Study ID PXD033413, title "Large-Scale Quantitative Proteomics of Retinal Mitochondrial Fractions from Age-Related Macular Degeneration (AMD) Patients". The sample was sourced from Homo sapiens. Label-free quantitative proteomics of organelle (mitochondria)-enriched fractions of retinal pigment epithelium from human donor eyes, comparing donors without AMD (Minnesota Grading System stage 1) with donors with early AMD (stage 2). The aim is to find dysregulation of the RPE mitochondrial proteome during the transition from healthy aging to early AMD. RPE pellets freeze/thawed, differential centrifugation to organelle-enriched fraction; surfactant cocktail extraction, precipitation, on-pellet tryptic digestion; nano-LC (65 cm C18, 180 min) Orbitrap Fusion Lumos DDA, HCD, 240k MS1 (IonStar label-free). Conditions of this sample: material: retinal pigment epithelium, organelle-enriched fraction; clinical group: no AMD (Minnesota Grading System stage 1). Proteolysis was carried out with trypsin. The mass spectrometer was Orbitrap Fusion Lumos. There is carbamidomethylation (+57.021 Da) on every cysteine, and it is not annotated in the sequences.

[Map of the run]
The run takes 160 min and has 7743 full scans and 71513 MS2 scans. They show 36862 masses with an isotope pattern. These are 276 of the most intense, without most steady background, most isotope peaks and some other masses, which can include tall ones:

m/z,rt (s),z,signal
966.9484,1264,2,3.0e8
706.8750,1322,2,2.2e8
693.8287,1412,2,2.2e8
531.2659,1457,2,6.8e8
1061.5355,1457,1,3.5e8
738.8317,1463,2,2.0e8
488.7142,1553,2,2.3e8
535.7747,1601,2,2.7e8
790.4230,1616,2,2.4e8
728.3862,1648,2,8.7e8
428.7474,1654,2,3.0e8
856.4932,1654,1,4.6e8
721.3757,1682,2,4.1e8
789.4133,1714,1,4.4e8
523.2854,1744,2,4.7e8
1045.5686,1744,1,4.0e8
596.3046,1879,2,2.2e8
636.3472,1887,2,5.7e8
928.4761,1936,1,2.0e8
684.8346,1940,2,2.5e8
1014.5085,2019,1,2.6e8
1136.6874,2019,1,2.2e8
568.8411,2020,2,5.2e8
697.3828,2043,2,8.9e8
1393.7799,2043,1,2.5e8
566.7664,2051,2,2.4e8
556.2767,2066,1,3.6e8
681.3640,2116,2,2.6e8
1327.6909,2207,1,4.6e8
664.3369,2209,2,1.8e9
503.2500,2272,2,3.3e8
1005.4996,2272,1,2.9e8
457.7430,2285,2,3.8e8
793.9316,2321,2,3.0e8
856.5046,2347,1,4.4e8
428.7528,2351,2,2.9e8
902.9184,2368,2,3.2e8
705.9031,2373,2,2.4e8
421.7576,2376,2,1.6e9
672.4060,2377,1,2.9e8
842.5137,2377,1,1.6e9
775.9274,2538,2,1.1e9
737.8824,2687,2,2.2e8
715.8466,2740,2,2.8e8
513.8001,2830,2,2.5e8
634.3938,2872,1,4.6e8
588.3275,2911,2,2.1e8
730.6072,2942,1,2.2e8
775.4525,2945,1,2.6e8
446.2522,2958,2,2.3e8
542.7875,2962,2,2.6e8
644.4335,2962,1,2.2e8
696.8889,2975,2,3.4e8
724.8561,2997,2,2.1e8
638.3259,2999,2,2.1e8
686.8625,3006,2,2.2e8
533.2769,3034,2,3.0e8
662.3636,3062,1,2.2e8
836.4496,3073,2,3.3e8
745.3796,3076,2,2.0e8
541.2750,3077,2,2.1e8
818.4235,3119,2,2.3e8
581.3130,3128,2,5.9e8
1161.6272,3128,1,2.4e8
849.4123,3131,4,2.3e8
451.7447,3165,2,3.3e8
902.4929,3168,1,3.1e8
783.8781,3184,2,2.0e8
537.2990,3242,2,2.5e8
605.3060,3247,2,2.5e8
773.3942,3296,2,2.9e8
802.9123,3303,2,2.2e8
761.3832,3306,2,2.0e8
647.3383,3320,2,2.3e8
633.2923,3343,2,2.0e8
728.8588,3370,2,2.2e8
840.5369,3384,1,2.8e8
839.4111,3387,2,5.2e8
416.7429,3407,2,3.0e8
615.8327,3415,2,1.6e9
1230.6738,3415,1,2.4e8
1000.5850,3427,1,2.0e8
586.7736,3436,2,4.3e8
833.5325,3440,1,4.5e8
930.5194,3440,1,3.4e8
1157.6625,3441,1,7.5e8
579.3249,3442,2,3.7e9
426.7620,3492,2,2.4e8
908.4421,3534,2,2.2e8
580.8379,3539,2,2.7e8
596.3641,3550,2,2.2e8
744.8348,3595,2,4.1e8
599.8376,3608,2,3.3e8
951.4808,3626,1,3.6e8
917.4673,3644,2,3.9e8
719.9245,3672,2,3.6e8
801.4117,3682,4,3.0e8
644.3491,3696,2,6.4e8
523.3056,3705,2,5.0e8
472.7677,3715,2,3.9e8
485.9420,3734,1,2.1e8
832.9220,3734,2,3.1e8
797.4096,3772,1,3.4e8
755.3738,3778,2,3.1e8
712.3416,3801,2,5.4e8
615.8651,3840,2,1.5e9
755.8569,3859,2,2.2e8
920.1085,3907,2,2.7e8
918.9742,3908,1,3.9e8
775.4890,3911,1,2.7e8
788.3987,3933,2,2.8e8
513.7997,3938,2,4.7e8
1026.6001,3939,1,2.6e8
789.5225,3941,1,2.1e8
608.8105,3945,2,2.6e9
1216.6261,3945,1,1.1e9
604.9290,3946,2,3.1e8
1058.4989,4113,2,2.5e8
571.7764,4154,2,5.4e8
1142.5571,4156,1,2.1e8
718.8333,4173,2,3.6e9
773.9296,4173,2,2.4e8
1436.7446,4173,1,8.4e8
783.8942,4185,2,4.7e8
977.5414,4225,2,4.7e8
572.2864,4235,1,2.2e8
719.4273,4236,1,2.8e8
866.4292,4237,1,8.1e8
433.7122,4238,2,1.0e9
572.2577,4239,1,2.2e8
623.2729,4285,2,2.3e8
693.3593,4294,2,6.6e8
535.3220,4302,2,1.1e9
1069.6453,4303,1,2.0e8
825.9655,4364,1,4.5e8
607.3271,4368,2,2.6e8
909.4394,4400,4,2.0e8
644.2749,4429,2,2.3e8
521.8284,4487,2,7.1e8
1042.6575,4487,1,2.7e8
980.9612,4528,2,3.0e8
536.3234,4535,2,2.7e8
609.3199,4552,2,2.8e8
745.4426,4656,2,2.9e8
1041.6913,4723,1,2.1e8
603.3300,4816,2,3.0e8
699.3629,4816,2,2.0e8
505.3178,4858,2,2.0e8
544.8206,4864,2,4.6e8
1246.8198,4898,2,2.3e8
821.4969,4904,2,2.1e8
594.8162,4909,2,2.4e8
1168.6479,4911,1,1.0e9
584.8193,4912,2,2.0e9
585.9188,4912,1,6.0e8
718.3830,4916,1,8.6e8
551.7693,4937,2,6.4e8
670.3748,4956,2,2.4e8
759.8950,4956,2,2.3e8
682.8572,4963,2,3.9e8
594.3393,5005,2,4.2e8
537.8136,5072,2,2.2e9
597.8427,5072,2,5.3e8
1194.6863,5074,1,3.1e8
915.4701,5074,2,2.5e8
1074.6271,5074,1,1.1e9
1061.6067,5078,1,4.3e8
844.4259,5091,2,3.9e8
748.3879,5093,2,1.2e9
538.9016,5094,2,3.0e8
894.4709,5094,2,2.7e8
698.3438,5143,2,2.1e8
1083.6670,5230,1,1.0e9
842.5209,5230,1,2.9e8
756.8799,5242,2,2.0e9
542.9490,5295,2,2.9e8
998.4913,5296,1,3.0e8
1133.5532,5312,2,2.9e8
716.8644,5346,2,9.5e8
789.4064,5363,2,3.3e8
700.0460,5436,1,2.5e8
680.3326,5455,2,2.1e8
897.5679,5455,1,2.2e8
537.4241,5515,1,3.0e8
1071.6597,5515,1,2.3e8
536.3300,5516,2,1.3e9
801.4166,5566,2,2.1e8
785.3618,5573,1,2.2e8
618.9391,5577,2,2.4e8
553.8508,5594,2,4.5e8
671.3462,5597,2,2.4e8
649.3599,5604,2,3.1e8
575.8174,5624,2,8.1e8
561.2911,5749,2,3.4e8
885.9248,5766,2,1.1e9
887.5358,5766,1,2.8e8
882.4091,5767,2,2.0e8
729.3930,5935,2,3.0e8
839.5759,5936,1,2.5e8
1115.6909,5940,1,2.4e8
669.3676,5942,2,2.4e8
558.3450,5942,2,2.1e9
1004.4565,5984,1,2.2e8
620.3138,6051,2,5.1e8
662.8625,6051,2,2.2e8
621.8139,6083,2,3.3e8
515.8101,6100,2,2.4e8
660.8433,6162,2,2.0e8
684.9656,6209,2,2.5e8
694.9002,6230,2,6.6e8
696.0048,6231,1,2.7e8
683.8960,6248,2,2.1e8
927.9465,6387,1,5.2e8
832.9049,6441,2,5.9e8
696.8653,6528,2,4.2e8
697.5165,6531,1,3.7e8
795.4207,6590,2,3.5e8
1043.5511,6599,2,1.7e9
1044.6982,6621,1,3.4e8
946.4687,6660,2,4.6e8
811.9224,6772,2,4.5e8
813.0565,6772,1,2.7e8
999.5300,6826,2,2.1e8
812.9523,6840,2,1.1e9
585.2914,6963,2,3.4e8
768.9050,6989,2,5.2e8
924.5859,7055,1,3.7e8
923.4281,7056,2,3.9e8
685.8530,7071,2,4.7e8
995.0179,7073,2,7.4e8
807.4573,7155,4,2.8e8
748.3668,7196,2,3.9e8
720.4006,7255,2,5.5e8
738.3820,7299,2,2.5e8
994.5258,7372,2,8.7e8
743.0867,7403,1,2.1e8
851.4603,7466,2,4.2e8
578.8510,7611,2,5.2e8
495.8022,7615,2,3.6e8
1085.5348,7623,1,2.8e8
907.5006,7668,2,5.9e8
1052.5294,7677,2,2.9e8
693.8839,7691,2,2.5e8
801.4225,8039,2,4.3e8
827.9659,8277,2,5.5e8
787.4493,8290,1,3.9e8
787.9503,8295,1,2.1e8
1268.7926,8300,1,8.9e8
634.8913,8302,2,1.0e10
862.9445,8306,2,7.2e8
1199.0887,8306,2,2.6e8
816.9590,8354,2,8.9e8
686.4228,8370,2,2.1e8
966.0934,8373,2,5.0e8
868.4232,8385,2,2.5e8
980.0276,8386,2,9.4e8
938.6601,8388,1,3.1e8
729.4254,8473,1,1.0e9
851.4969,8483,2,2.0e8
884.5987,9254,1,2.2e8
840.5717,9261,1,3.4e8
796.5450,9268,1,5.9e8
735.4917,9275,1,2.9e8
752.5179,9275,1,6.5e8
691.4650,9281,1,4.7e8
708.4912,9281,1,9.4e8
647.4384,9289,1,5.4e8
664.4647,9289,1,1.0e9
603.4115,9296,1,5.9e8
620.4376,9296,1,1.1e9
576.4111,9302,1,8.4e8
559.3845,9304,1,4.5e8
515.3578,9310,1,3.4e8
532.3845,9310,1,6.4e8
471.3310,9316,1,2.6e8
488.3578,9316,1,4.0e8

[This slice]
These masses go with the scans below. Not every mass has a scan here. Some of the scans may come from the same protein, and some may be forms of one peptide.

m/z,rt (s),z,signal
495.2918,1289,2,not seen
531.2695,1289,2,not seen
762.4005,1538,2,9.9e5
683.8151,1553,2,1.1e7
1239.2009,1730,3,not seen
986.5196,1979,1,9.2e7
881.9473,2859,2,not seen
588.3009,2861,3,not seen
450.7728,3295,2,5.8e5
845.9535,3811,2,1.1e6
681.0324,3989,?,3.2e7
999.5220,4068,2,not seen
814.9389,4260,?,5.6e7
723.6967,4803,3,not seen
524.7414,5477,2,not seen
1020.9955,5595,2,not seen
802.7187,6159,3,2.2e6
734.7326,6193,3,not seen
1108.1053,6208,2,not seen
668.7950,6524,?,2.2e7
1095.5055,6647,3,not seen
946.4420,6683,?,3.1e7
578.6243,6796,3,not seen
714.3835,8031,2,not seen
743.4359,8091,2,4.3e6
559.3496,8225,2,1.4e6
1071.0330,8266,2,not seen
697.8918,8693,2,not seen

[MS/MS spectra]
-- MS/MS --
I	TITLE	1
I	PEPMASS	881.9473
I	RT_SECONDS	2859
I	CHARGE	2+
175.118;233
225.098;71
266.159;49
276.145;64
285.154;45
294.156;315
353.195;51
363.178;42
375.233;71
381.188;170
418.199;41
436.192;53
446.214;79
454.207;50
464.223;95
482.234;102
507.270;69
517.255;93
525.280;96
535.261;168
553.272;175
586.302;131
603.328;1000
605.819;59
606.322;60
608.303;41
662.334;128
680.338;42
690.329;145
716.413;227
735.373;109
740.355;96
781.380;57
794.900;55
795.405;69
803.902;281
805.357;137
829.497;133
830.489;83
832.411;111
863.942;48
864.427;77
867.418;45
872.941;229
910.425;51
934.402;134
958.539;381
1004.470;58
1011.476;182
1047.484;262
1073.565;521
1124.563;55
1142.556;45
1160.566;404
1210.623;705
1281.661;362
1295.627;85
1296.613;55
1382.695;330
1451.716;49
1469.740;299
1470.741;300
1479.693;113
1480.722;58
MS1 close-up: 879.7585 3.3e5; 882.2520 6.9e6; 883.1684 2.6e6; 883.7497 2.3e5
Call: VGHSTAHDEIIPMSIR
Confidence in the match: almost certain, 99%
Protein: Malectin (MLEC, Q14165)
Fragment assignments: 175.118 (y1), 375.233 (y3), 603.328 (y5), 716.413 (y6), 829.497 (y7), 958.539 (y8), 1073.565 (y9), 1210.623 (y10), 605.819 (y10^2), 1281.661 (y11), 1382.695 (y12), 1469.740 (y13), 735.373 (y13^2), 803.902 (y14^2), 832.411 (y15^2), 294.156 (b3), 381.188 (b4), 482.234 (b5), 553.272 (b6), 690.329 (b7), 805.357 (b8), 934.402 (b9), 1047.484 (b10), 1160.566 (b11), 794.900 (b15^2), 586.302 (y5-17), 1451.716 (y13-18), 276.145 (b3-18), 363.178 (b4-18), 464.223 (b5-18), 535.261 (b6-18), 1142.556 (b11-18), 266.159 (a3), 353.195 (a4), 525.280 (a6), 662.334 (a7), 872.941 (parent-18^2), 225.098 (int. HS), 606.322 (y10^2 13C), 795.405 (b15^2 13C), 1470.741 (y13 13C)
Likely also present: VANPSGNLTETYVQDR (2+, m/z 882.43): 285.154 (b3), 680.338 (y5), 781.380 (y6), 910.425 (y7), 1011.476 (y8), 1124.563 (y9), 1295.627 (y11)

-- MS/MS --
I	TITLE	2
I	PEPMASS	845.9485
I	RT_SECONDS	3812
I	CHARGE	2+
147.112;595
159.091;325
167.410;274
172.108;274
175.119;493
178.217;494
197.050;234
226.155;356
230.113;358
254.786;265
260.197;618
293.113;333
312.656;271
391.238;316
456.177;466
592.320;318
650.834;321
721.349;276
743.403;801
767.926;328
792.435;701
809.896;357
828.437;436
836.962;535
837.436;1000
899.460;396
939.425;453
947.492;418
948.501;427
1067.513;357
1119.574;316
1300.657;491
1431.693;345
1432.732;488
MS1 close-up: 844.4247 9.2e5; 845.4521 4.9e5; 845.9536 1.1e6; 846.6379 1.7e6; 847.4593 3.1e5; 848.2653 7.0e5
Call: KPFQANNVSLSNMIK
Confidence in the match: almost certain, 99%
Protein: Non-lysosomal glucosylceramidase (GBA2, Q9HCG7)
Fragment assignments: 147.112 (y1), 260.197 (y2), 391.238 (y3), 592.320 (y5), 792.435 (y7), 1119.574 (y10), 226.155 (b2), 899.460 (b8), 1300.657 (b12), 650.834 (b12^2), 1431.693 (b13), 837.436 (parent-17^2)

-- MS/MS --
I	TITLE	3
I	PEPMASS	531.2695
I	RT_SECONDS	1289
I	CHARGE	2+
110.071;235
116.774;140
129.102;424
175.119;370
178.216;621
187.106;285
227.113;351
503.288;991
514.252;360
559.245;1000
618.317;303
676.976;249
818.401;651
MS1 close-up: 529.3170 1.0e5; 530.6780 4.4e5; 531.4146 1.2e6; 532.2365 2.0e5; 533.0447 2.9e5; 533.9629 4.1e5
Call: SRAEDLNTR
Confidence in the match: almost certain, 99%
Protein: Transmembrane emp24 domain-containing protein 7 (TMED7, Q9Y3B3) (or a close relative)
Fragment assignments: 175.119 (y1), 503.288 (y4), 618.317 (y5), 818.401 (y7), 559.245 (b5), 227.113 (b2-17)

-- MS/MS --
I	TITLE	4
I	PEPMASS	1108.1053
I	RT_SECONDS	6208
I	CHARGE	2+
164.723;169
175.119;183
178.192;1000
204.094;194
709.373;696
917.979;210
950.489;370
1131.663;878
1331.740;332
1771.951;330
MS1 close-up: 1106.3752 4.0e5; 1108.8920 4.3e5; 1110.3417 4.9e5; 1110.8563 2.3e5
Call: GSVISPTELEAPILVPHTAQR
Confidence in the match: highly likely, 90%
Protein: Vacuolar protein sorting-associated protein 52 homolog (VPS52, Q8N1B4)
Fragment assignments: 175.119 (y1), 709.373 (y6), 1131.663 (y10), 1331.740 (y12)

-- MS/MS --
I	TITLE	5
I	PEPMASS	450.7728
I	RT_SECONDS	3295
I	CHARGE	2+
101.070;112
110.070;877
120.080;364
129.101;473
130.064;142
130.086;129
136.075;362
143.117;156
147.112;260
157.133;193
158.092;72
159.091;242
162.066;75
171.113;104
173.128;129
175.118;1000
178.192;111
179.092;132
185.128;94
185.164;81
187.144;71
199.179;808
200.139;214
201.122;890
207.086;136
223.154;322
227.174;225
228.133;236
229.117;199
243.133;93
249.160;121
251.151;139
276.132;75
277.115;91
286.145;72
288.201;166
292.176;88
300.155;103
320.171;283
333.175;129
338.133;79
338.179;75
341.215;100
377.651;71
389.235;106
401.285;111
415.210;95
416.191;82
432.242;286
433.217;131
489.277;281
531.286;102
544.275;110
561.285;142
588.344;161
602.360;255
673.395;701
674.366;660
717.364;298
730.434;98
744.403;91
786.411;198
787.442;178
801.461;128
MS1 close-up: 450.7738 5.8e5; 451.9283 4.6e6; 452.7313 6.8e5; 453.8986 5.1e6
Call: LILEVGEK
Confidence in the match: almost certain, 99%
Protein: E3 ubiquitin-protein ligase TRIM4 (TRIM4, Q9C037)
Fragment assignments: 147.112 (y1), 333.175 (y3), 432.242 (y4), 561.285 (y5), 674.366 (y6), 787.442 (y7), 227.174 (b2), 129.101 (y1-18), 130.086 (y1-17), 199.179 (a2)

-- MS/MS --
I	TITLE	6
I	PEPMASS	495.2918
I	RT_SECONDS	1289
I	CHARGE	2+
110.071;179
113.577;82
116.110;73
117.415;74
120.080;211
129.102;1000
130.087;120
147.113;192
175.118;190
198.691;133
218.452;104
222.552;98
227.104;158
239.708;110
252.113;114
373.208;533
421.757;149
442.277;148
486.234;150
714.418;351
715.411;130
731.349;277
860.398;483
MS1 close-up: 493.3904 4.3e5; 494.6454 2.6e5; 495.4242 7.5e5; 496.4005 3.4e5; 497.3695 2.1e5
Call: none found

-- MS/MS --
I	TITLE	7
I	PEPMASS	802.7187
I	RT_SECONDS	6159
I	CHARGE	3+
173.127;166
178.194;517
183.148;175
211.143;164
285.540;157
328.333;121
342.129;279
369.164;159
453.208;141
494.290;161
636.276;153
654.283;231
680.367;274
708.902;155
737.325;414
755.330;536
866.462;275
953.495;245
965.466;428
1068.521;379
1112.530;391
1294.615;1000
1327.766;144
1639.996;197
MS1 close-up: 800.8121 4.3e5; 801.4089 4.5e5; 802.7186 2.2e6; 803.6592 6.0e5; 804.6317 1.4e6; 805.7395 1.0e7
Call: HSLDSNTPLFPEDSSVGELSFK
Confidence in the match: highly likely, 90%
Protein: Neurobeachin-like protein 1 (NBEAL1, Q6ZS30)
Fragment assignments: 494.290 (y4), 680.367 (y6), 866.462 (y8), 953.495 (y9), 1068.521 (y10), 1294.615 (y12), 453.208 (b4), 654.283 (b6), 755.330 (b7), 965.466 (b9), 1112.530 (b10), 636.276 (b6-18), 737.325 (b7-18), 369.164 (b7-18^2), 183.148 (int. PL-28), 211.143 (int. PL), 342.129 (int. PED)

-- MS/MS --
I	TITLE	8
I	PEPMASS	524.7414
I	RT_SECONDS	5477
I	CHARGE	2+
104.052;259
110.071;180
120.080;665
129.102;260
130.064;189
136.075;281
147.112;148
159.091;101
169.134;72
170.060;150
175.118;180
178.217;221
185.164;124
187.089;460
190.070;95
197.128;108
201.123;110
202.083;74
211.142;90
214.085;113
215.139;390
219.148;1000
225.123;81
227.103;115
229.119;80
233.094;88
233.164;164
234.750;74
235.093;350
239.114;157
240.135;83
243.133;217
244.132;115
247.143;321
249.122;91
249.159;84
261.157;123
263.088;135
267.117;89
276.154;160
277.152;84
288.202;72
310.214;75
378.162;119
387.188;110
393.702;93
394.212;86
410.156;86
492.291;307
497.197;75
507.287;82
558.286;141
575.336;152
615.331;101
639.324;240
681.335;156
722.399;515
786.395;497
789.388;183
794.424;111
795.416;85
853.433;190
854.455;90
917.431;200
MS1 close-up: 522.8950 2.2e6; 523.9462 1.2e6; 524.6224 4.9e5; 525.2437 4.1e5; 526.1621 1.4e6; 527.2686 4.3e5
Call: MMFM[Oxidation]GFIR
Confidence in the match: almost certain, 99%
Protein: Peroxiredoxin-like 2A (PRXL2A, Q9BRX8)
Fragment assignments: 175.118 (y1), 288.202 (y2), 492.291 (y4), 639.324 (y5), 786.395 (y6), 393.702 (y6^2), 917.431 (y7), 263.088 (b2), 410.156 (b3), 722.399 (y6-64), 853.433 (y7-64), 235.093 (a2), 104.052 (imm M), 120.080 (imm F)

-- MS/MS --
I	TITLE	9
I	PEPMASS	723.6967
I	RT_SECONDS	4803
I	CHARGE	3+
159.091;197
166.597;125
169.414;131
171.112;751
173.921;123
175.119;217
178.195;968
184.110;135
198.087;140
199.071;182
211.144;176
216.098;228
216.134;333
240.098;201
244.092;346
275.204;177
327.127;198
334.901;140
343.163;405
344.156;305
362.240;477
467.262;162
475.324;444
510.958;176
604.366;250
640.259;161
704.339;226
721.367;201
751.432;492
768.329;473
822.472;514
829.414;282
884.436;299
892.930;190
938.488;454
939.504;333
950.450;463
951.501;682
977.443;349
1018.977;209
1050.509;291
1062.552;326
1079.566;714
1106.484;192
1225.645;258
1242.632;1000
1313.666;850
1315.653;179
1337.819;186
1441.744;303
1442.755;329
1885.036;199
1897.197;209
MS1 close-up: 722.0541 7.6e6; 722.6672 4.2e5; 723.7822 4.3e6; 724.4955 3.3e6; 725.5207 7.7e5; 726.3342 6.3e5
Call: GIVDQSQQAYQEAFEISKK
Confidence in the match: almost certain, 99%
Protein: 14-3-3 protein zeta/delta (YWHAZ, P63104)
Fragment assignments: 275.204 (y2), 362.240 (y3), 475.324 (y4), 604.366 (y5), 751.432 (y6), 822.472 (y7), 951.501 (y8), 1079.566 (y9), 1242.632 (y10), 1313.666 (y11), 1441.744 (y12), 721.367 (y12^2), 892.930 (y15^2), 950.450 (y16^2), 171.112 (b2), 467.262 (y8-18^2), 1062.552 (y9-17), 884.436 (y15-17^2), 198.087 (int. QS-18), 216.098 (int. QS), 216.134 (int. SK), 244.092 (int. DQ), 344.156 (int. QSQ), 1442.755 (y12 13C)

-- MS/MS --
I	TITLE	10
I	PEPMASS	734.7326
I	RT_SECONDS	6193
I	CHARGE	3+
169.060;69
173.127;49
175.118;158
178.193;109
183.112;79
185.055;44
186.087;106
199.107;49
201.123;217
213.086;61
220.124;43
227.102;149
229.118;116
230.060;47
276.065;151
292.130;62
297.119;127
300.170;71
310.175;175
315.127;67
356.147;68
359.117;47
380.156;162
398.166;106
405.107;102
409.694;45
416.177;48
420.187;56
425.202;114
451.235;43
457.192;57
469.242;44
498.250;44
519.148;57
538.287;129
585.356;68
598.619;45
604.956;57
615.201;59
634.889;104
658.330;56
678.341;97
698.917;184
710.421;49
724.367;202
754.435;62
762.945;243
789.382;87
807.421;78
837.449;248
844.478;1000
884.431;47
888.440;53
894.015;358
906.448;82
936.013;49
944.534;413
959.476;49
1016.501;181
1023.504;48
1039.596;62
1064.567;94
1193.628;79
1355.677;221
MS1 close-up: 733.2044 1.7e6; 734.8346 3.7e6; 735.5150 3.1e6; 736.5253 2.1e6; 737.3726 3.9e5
Call: EGQTVYQQVLSLERPSVLR
Confidence in the match: highly likely, 90%
Protein: Non-lysosomal glucosylceramidase (GBA2, Q9HCG7)
Fragment assignments: 175.118 (y1), 585.356 (y10^2), 634.889 (y11^2), 698.917 (y12^2), 762.945 (y13^2), 844.478 (y14^2), 894.015 (y15^2), 944.534 (y16^2), 315.127 (b3), 416.177 (b4), 710.421 (y6-17), 1039.596 (y9-17), 754.435 (y13-17^2), 936.013 (y16-17^2), 169.060 (b2-18), 297.119 (b3-18), 398.166 (b4-18), 807.421 (b14-18^2), 173.127 (int. TV-28), 183.112 (int. TV-18), 186.087 (int. GQ), 201.123 (int. TV), 292.130 (int. YQ), 420.187 (int. YQQ)
Likely also present: EVYPEETPELGAVMHAMATK (3+, m/z 735.02): 229.118 (b2), 658.330 (y6), 888.440 (y8), 959.476 (y9), 1016.501 (y10), 1355.677 (y13)

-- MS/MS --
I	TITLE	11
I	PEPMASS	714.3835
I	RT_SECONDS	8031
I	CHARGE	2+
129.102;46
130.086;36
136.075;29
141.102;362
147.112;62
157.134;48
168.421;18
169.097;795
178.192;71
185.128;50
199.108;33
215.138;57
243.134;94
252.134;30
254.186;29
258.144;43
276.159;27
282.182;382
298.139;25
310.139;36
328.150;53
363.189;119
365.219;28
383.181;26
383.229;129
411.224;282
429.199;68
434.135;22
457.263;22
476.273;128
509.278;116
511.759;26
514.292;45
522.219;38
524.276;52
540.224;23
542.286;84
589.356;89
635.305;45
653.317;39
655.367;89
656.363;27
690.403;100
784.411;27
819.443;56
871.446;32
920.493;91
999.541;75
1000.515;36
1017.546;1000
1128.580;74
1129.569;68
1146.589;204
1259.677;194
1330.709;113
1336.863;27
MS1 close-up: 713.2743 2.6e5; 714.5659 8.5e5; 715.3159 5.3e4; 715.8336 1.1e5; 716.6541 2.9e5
Call: PALEPTETLLSEK
Confidence in the match: almost certain, 99%
Protein: Bcl-2-like protein 13 (BCL2L13, Q9BXK5)
Fragment assignments: 147.112 (y1), 276.159 (y2), 363.189 (y3), 476.273 (y4), 589.356 (y5), 690.403 (y6), 819.443 (y7), 920.493 (y8), 1017.546 (y9), 509.278 (y9^2), 1146.589 (y10), 1259.677 (y11), 1330.709 (y12), 169.097 (b2), 282.182 (b3), 411.224 (b4), 129.102 (y1-18), 130.086 (y1-17), 258.144 (y2-18), 999.541 (y9-18), 1000.515 (y9-17), 1128.580 (y10-18), 1129.569 (y10-17), 141.102 (a2), 254.186 (a3), 383.229 (a4), 157.134 (int. AL-28), 185.128 (int. AL), 199.108 (int. PT), 215.138 (int. TL), 243.134 (int. LE), 310.139 (int. EPT-18), 328.150 (int. EPT), 429.199 (int. PTET), 457.263 (int. ETLL), 542.286 (int. PTETL), 655.367 (int. PTETLL)

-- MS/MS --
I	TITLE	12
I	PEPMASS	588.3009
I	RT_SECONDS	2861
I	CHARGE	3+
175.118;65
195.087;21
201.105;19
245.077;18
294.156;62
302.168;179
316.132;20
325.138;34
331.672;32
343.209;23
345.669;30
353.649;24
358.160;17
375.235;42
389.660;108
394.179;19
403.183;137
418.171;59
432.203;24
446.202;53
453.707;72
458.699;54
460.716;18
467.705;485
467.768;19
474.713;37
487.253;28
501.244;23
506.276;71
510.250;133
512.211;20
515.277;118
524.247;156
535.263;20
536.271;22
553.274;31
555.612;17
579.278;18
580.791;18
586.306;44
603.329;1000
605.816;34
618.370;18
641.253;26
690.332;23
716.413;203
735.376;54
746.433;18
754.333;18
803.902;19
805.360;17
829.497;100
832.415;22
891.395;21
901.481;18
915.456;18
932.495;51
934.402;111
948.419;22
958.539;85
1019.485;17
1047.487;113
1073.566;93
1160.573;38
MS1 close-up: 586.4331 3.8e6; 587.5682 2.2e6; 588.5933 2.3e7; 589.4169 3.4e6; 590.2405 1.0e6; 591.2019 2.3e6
The same neutral mass as scan 1, in a different charge state and at about the same time. Recurring here: that scan's y6, y7, y8, y9, y10^2, y13^2, y14^2 and y15^2.
Call: VGHSTAHDEIIPMSIR
Confidence in the match: almost certain, 99%
Protein: Malectin (MLEC, Q14165)
Fragment assignments: 175.118 (y1), 375.235 (y3), 506.276 (y4), 603.329 (y5), 302.168 (y5^2), 716.413 (y6), 829.497 (y7), 958.539 (y8), 1073.566 (y9), 605.816 (y10^2), 735.376 (y13^2), 803.902 (y14^2), 536.271 (y14^3), 832.415 (y15^2), 294.156 (b3), 553.274 (b6), 690.332 (b7), 345.669 (b7^2), 805.360 (b8), 403.183 (b8^2), 934.402 (b9), 467.705 (b9^2), 1047.487 (b10), 524.247 (b10^2), 1160.573 (b11), 580.791 (b11^2), 586.306 (y5-17), 535.263 (b6-18), 394.179 (b8-18^2), 458.699 (b9-18^2), 1019.485 (a10), 195.087 (int. GH), 245.077 (int. DE), 316.132 (int. PMS), 358.160 (int. DEI)

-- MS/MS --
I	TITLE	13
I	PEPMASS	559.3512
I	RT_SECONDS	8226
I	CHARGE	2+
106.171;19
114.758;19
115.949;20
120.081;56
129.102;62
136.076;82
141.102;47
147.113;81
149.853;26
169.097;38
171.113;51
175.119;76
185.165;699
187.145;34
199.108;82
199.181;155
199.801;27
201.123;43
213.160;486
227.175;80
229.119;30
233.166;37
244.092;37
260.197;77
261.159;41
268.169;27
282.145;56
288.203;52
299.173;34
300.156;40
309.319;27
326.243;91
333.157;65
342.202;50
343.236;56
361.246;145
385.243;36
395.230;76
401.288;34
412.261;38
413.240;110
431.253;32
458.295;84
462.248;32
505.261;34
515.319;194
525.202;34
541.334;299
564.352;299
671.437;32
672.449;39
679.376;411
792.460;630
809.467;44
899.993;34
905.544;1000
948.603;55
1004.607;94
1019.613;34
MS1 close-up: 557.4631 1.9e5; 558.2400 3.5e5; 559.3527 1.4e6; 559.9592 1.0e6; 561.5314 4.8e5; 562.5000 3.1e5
Call: LVILDYIIR
Confidence in the match: almost certain, 99%
Protein: Phosphatidylinositol 4-kinase type 2-beta (PI4K2B, Q8TCG2)
Fragment assignments: 175.119 (y1), 288.203 (y2), 401.288 (y3), 564.352 (y4), 679.376 (y5), 792.460 (y6), 905.544 (y7), 1004.607 (y8), 213.160 (b2), 326.243 (b3), 185.165 (a2), 199.181 (int. IL-28), 201.123 (int. LD-28), 227.175 (int. IL), 229.119 (int. LD), 342.202 (int. ILD), 136.076 (imm Y)

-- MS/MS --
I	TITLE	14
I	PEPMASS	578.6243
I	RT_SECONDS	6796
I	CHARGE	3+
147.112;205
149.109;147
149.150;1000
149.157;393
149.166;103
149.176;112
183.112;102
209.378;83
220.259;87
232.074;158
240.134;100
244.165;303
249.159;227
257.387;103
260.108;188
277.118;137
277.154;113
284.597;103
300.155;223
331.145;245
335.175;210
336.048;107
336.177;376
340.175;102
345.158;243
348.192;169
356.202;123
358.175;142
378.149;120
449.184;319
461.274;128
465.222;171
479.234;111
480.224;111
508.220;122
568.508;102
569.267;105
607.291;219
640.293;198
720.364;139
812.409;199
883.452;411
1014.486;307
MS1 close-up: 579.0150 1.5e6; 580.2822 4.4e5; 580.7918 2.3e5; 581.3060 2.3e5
Call: VCALYIMAGT[Dehydrated]VDDVPK
Confidence in the match: less likely, 30%
Alternative assignments: VCALYIMAGTVD[Dehydrated]DVPK, less likely, 30%; VCALYIMAGTVDD[Dehydrated]VPK, less likely, 30%
Protein: Malectin (MLEC, Q14165)
Fragment assignments for the first candidate: 147.112 (y1), 244.165 (y2), 812.409 (y8), 883.452 (y9), 1014.486 (y10), 260.108 (b2), 331.145 (b3), 607.291 (b5), 720.364 (b6), 240.134 (int. GT[Dehydrated]V), 345.158 (int. CAL), 348.192 (int. ALY), 461.274 (int. ALYI), 479.234 (int. YIMA), 508.220 (int. CALY)

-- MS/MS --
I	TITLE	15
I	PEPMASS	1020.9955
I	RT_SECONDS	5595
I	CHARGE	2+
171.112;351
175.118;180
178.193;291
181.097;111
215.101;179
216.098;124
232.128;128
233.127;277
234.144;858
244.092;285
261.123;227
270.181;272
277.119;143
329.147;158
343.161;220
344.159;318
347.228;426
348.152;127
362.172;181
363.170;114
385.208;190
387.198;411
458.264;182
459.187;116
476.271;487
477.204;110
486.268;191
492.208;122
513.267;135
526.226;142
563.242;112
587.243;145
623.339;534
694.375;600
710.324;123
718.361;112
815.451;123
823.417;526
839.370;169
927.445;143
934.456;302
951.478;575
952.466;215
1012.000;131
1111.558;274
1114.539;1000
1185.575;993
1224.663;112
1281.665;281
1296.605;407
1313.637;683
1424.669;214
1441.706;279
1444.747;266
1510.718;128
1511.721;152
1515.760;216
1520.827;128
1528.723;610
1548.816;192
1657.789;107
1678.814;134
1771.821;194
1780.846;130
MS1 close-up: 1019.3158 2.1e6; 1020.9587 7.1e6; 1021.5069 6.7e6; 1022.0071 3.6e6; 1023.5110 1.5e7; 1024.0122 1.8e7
Against scan 9, this peptide measures about 128.09 Da lighter. Recurring here: that scan's b2. Moved by the same mass: that scan's y3 to 234.144 (y2 here), y4 to 347.228 (y3 here), y5 to 476.271 (y4 here), y6 to 623.339 (y5 here), y7 to 694.375 (y6 here).
Call: GIVDQSQQAYQEAFEISK
Confidence in the match: almost certain, 99%
Protein: 14-3-3 protein zeta/delta (YWHAZ, P63104)
Fragment assignments: 234.144 (y2), 347.228 (y3), 476.271 (y4), 623.339 (y5), 694.375 (y6), 823.417 (y7), 951.478 (y8), 1114.539 (y9), 1185.575 (y10), 1313.637 (y11), 1441.706 (y12), 1528.723 (y13), 1771.821 (y15), 171.112 (b2), 270.181 (b3), 385.208 (b4), 513.267 (b5), 927.445 (b9), 458.264 (y4-18), 934.456 (y8-17), 1296.605 (y11-17), 1424.669 (y12-17), 1510.718 (y13-18), 1012.000 (parent-18^2), 215.101 (int. VD), 216.098 (int. QS), 244.092 (int. DQ), 277.119 (int. FE), 329.147 (int. QEA), 343.161 (int. VDQ), 348.152 (int. EAF), 492.208 (int. AYQE), 1511.721 (y13-18 13C)

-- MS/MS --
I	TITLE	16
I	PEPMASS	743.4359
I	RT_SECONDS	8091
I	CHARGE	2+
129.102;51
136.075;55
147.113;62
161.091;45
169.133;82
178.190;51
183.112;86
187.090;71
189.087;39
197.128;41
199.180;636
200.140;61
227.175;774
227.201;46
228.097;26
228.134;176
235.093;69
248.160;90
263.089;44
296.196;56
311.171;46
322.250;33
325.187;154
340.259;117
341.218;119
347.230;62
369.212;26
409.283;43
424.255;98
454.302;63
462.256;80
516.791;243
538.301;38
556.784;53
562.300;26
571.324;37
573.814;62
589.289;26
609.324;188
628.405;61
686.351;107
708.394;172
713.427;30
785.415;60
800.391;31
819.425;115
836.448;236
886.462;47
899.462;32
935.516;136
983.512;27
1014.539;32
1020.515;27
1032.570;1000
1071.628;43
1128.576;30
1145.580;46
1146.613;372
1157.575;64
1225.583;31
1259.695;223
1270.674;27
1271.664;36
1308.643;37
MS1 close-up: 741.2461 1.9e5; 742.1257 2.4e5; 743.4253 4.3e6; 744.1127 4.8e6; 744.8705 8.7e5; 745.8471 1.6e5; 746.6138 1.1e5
Call: ILLNPVQVFDVTK
Confidence in the match: almost certain, 99%
Protein: Diacylglycerol kinase epsilon (DGKE, P52429)
Fragment assignments: 147.113 (y1), 248.160 (y2), 347.230 (y3), 462.256 (y4), 609.324 (y5), 708.394 (y6), 836.448 (y7), 935.516 (y8), 1032.570 (y9), 516.791 (y9^2), 1146.613 (y10), 573.814 (y10^2), 1259.695 (y11), 227.175 (b2), 340.259 (b3), 454.302 (b4), 129.102 (y1-18), 819.425 (y7-17), 322.250 (b3-18), 199.180 (a2), 169.133 (int. PV-28), 197.128 (int. PV), 200.140 (int. LN-28), 228.134 (int. LN), 311.171 (int. NPV), 325.187 (int. LNP), 341.218 (int. LLN), 424.255 (int. LNPV), 571.324 (int. PVQVF), 686.351 (int. PVQVFD)

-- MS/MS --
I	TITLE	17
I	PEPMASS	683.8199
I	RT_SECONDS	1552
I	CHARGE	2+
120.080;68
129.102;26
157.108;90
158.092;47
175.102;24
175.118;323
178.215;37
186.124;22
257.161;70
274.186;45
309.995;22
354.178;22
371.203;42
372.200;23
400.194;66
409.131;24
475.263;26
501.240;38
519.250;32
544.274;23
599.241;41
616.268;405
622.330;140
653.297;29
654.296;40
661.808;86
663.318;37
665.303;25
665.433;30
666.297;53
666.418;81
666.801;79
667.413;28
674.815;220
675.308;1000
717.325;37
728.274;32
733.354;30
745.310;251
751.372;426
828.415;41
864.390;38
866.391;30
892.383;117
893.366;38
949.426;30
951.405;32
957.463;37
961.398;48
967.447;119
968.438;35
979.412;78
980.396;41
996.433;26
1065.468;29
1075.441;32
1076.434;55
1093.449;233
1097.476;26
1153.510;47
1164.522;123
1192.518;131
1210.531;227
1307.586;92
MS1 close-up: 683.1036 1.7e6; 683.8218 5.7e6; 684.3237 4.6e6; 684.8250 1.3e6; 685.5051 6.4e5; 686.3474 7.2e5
Call: RGGETDEFSNVR
Confidence in the match: almost certain, 99%
Protein: Acyl-CoA-binding domain-containing protein 5 (ACBD5, Q5T8D3)
Fragment assignments: 175.118 (y1), 274.186 (y2), 475.263 (y4), 622.330 (y5), 751.372 (y6), 866.391 (y7), 967.447 (y8), 1153.510 (y10), 1210.531 (y11), 400.194 (b4), 501.240 (b5), 616.268 (b6), 745.310 (b7), 892.383 (b8), 979.412 (b9), 1093.449 (b10), 1192.518 (b11), 157.108 (y1-18), 158.092 (y1-17), 257.161 (y2-17), 371.203 (y3-17), 599.241 (b6-17), 961.398 (b9-18), 1075.441 (b10-18), 1076.434 (b10-17), 372.200 (a4), 1164.522 (a11), 674.815 (parent-18^2), 675.308 (parent-17^2), 120.080 (imm F)

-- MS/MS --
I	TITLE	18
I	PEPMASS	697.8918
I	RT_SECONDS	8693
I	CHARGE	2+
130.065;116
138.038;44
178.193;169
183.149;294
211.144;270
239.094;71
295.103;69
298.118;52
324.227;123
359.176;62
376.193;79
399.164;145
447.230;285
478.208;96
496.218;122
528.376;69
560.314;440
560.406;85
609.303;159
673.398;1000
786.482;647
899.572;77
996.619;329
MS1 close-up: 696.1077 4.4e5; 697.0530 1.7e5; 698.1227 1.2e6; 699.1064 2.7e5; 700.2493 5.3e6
Call: [Gln->pyro-Glu]-QWTPLIILANSR
Confidence in the match: almost certain, 99%
Protein: Diacylglycerol kinase epsilon (DGKE, P52429)
Fragment assignments: 376.193 (y3), 447.230 (y4), 560.314 (y5), 673.398 (y6), 786.482 (y7), 899.572 (y8), 996.619 (y9), 298.118 (b2), 399.164 (b3), 496.218 (b4), 609.303 (b5), 478.208 (b4-18), 183.149 (int. PL-28), 211.144 (int. PL), 324.227 (int. PLI)

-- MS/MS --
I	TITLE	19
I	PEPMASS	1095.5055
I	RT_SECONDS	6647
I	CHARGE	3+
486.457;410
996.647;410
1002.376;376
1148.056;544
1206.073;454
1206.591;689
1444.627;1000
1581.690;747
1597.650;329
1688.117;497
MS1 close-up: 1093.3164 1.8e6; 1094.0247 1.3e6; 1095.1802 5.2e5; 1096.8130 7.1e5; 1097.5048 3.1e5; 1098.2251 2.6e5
Call: no confident match

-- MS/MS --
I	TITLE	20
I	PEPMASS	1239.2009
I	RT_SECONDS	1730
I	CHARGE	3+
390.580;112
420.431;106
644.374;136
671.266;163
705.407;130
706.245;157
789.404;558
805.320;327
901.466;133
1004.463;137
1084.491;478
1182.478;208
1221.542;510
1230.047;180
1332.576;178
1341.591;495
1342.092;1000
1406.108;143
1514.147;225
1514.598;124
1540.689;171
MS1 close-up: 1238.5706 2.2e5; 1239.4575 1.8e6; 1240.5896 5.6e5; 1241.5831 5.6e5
Call: not identified

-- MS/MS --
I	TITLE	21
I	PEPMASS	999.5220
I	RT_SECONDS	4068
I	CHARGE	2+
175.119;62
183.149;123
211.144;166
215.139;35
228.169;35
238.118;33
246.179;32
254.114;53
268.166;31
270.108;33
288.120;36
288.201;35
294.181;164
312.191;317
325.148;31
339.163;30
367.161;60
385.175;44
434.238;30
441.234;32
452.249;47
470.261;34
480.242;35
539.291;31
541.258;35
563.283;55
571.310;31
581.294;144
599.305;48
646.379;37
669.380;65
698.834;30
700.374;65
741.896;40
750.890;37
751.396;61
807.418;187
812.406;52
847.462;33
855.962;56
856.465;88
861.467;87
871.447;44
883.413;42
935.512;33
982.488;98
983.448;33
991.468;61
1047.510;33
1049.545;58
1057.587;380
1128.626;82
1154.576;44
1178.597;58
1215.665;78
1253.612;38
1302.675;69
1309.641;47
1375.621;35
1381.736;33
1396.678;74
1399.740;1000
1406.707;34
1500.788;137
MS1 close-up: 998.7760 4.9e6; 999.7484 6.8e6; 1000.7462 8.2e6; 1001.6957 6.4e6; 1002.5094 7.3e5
Call: ESAPLTPSSAPVSQESLAVK
Confidence in the match: almost certain, 99%
Protein: DmX-like protein 1 (DMXL1, Q9Y485)
Fragment assignments: 246.179 (y2), 646.379 (y6), 861.467 (y8), 1057.587 (y10), 1128.626 (y11), 1215.665 (y12), 1302.675 (y13), 1399.740 (y14), 700.374 (y14^2), 1500.788 (y15), 750.890 (y15^2), 855.962 (y17^2), 288.120 (b3), 385.175 (b4), 599.305 (b6), 228.169 (y2-18), 1381.736 (y14-18), 741.896 (y15-18^2), 847.462 (y17-17^2), 270.108 (b3-18), 367.161 (b4-18), 480.242 (b5-18), 581.294 (b6-18), 571.310 (a6), 183.149 (int. PL-28), 211.144 (int. PL), 215.139 (int. LT), 268.166 (int. APV), 294.181 (int. PLT-18), 312.191 (int. PLT), 541.258 (int. PVSQE), 751.396 (y15^2 13C), 856.465 (y17^2 13C)

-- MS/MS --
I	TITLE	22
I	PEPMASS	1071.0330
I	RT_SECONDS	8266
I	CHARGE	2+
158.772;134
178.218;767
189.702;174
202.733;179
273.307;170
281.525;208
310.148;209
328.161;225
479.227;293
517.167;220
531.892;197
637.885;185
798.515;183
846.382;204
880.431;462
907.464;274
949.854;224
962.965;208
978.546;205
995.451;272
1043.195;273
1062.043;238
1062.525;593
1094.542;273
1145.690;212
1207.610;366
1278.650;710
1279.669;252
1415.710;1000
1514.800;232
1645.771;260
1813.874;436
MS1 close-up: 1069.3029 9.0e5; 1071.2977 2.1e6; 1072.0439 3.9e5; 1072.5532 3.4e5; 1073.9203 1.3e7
Call: QAQPAMVHALVDCLGEFVR
Confidence in the match: highly likely, 90%
Protein: Bcl-2-related ovarian killer protein (BOK, Q9UMX3)
Fragment assignments: 880.431 (y7), 995.451 (y8), 1094.542 (y9), 1207.610 (y10), 1278.650 (y11), 1415.710 (y12), 1514.800 (y13), 1813.874 (y16), 907.464 (y16^2), 328.161 (b3), 962.965 (y17-17^2), 310.148 (b3-18), 479.227 (b5-17), 846.382 (b8-17), 1062.043 (parent-18^2), 1062.525 (parent-17^2)

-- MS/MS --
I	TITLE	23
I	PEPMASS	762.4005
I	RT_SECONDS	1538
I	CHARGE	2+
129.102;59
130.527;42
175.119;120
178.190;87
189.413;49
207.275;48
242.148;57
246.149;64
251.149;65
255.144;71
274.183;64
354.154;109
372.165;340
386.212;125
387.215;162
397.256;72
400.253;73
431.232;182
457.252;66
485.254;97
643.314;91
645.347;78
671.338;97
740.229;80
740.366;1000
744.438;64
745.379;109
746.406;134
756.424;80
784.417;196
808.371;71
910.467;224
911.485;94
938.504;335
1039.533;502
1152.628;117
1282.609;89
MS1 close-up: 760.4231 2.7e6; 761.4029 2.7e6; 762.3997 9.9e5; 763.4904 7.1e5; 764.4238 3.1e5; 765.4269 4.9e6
Call: FSHITPSTQQHLK
Confidence in the match: highly likely, 90%
Protein: Bax inhibitor 1 (TMBIM6, P55061)
Fragment assignments: 397.256 (y3), 938.504 (y8), 1039.533 (y9), 1152.628 (y10), 645.347 (y11^2), 372.165 (b3), 485.254 (b4), 129.102 (y1-18), 354.154 (b3-18), 457.252 (a4)

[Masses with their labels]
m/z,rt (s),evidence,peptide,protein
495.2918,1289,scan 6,unlabelled,-
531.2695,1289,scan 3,SRAEDLNTR,TMED7 (or a close relative)
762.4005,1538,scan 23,FSHITPSTQQHLK,TMBIM6
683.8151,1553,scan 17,RGGETDEFSNVR,ACBD5
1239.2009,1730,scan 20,unlabelled,-
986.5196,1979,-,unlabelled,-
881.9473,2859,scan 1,VGHSTAHDEIIPMSIR,MLEC
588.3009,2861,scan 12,VGHSTAHDEIIPMSIR,MLEC
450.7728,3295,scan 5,LILEVGEK,TRIM4
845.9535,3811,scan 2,KPFQANNVSLSNMIK,GBA2
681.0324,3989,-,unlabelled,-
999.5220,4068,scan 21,ESAPLTPSSAPVSQESLAVK,DMXL1
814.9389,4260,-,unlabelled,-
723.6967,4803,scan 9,GIVDQSQQAYQEAFEISKK,YWHAZ
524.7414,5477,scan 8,MMFM[Oxidation]GFIR,PRXL2A
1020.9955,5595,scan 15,GIVDQSQQAYQEAFEISK,YWHAZ
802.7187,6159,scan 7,HSLDSNTPLFPEDSSVGELSFK,NBEAL1
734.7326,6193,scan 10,EGQTVYQQVLSLERPSVLR,GBA2
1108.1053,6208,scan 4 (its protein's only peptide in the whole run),GSVISPTELEAPILVPHTAQR,VPS52 (rests on one peptide)
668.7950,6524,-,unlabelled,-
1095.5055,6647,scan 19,unlabelled,-
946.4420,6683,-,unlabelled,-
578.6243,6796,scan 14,VCALYIMAGT[Dehydrated]VDDVPK (site uncertain),MLEC
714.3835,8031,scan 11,PALEPTETLLSEK,BCL2L13
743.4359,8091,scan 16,ILLNPVQVFDVTK,DGKE
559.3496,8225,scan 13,LVILDYIIR,PI4K2B
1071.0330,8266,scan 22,QAQPAMVHALVDCLGEFVR,BOK
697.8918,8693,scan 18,[Gln->pyro-Glu]-QWTPLIILANSR,DGKE

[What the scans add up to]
- Scans 1, 12 and 14: 2 peptides of Malectin (MLEC, Q14165). These scans cover residues 159-174 and 205-220 of its 292 residues.
- Scans 2 and 10: 2 peptides of Non-lysosomal glucosylceramidase (GBA2, Q9HCG7). These scans cover residues 99-113 and 197-215 of its 927 residues.
- Scans 9 and 15: 2 peptides of 14-3-3 protein zeta/delta (YWHAZ, P63104). These scans cover residues 140-158 of its 245 residues.
- Scans 16 and 18: 2 peptides of Diacylglycerol kinase epsilon (DGKE, P52429). These scans cover residues 216-227 and 242-254 of its 567 residues.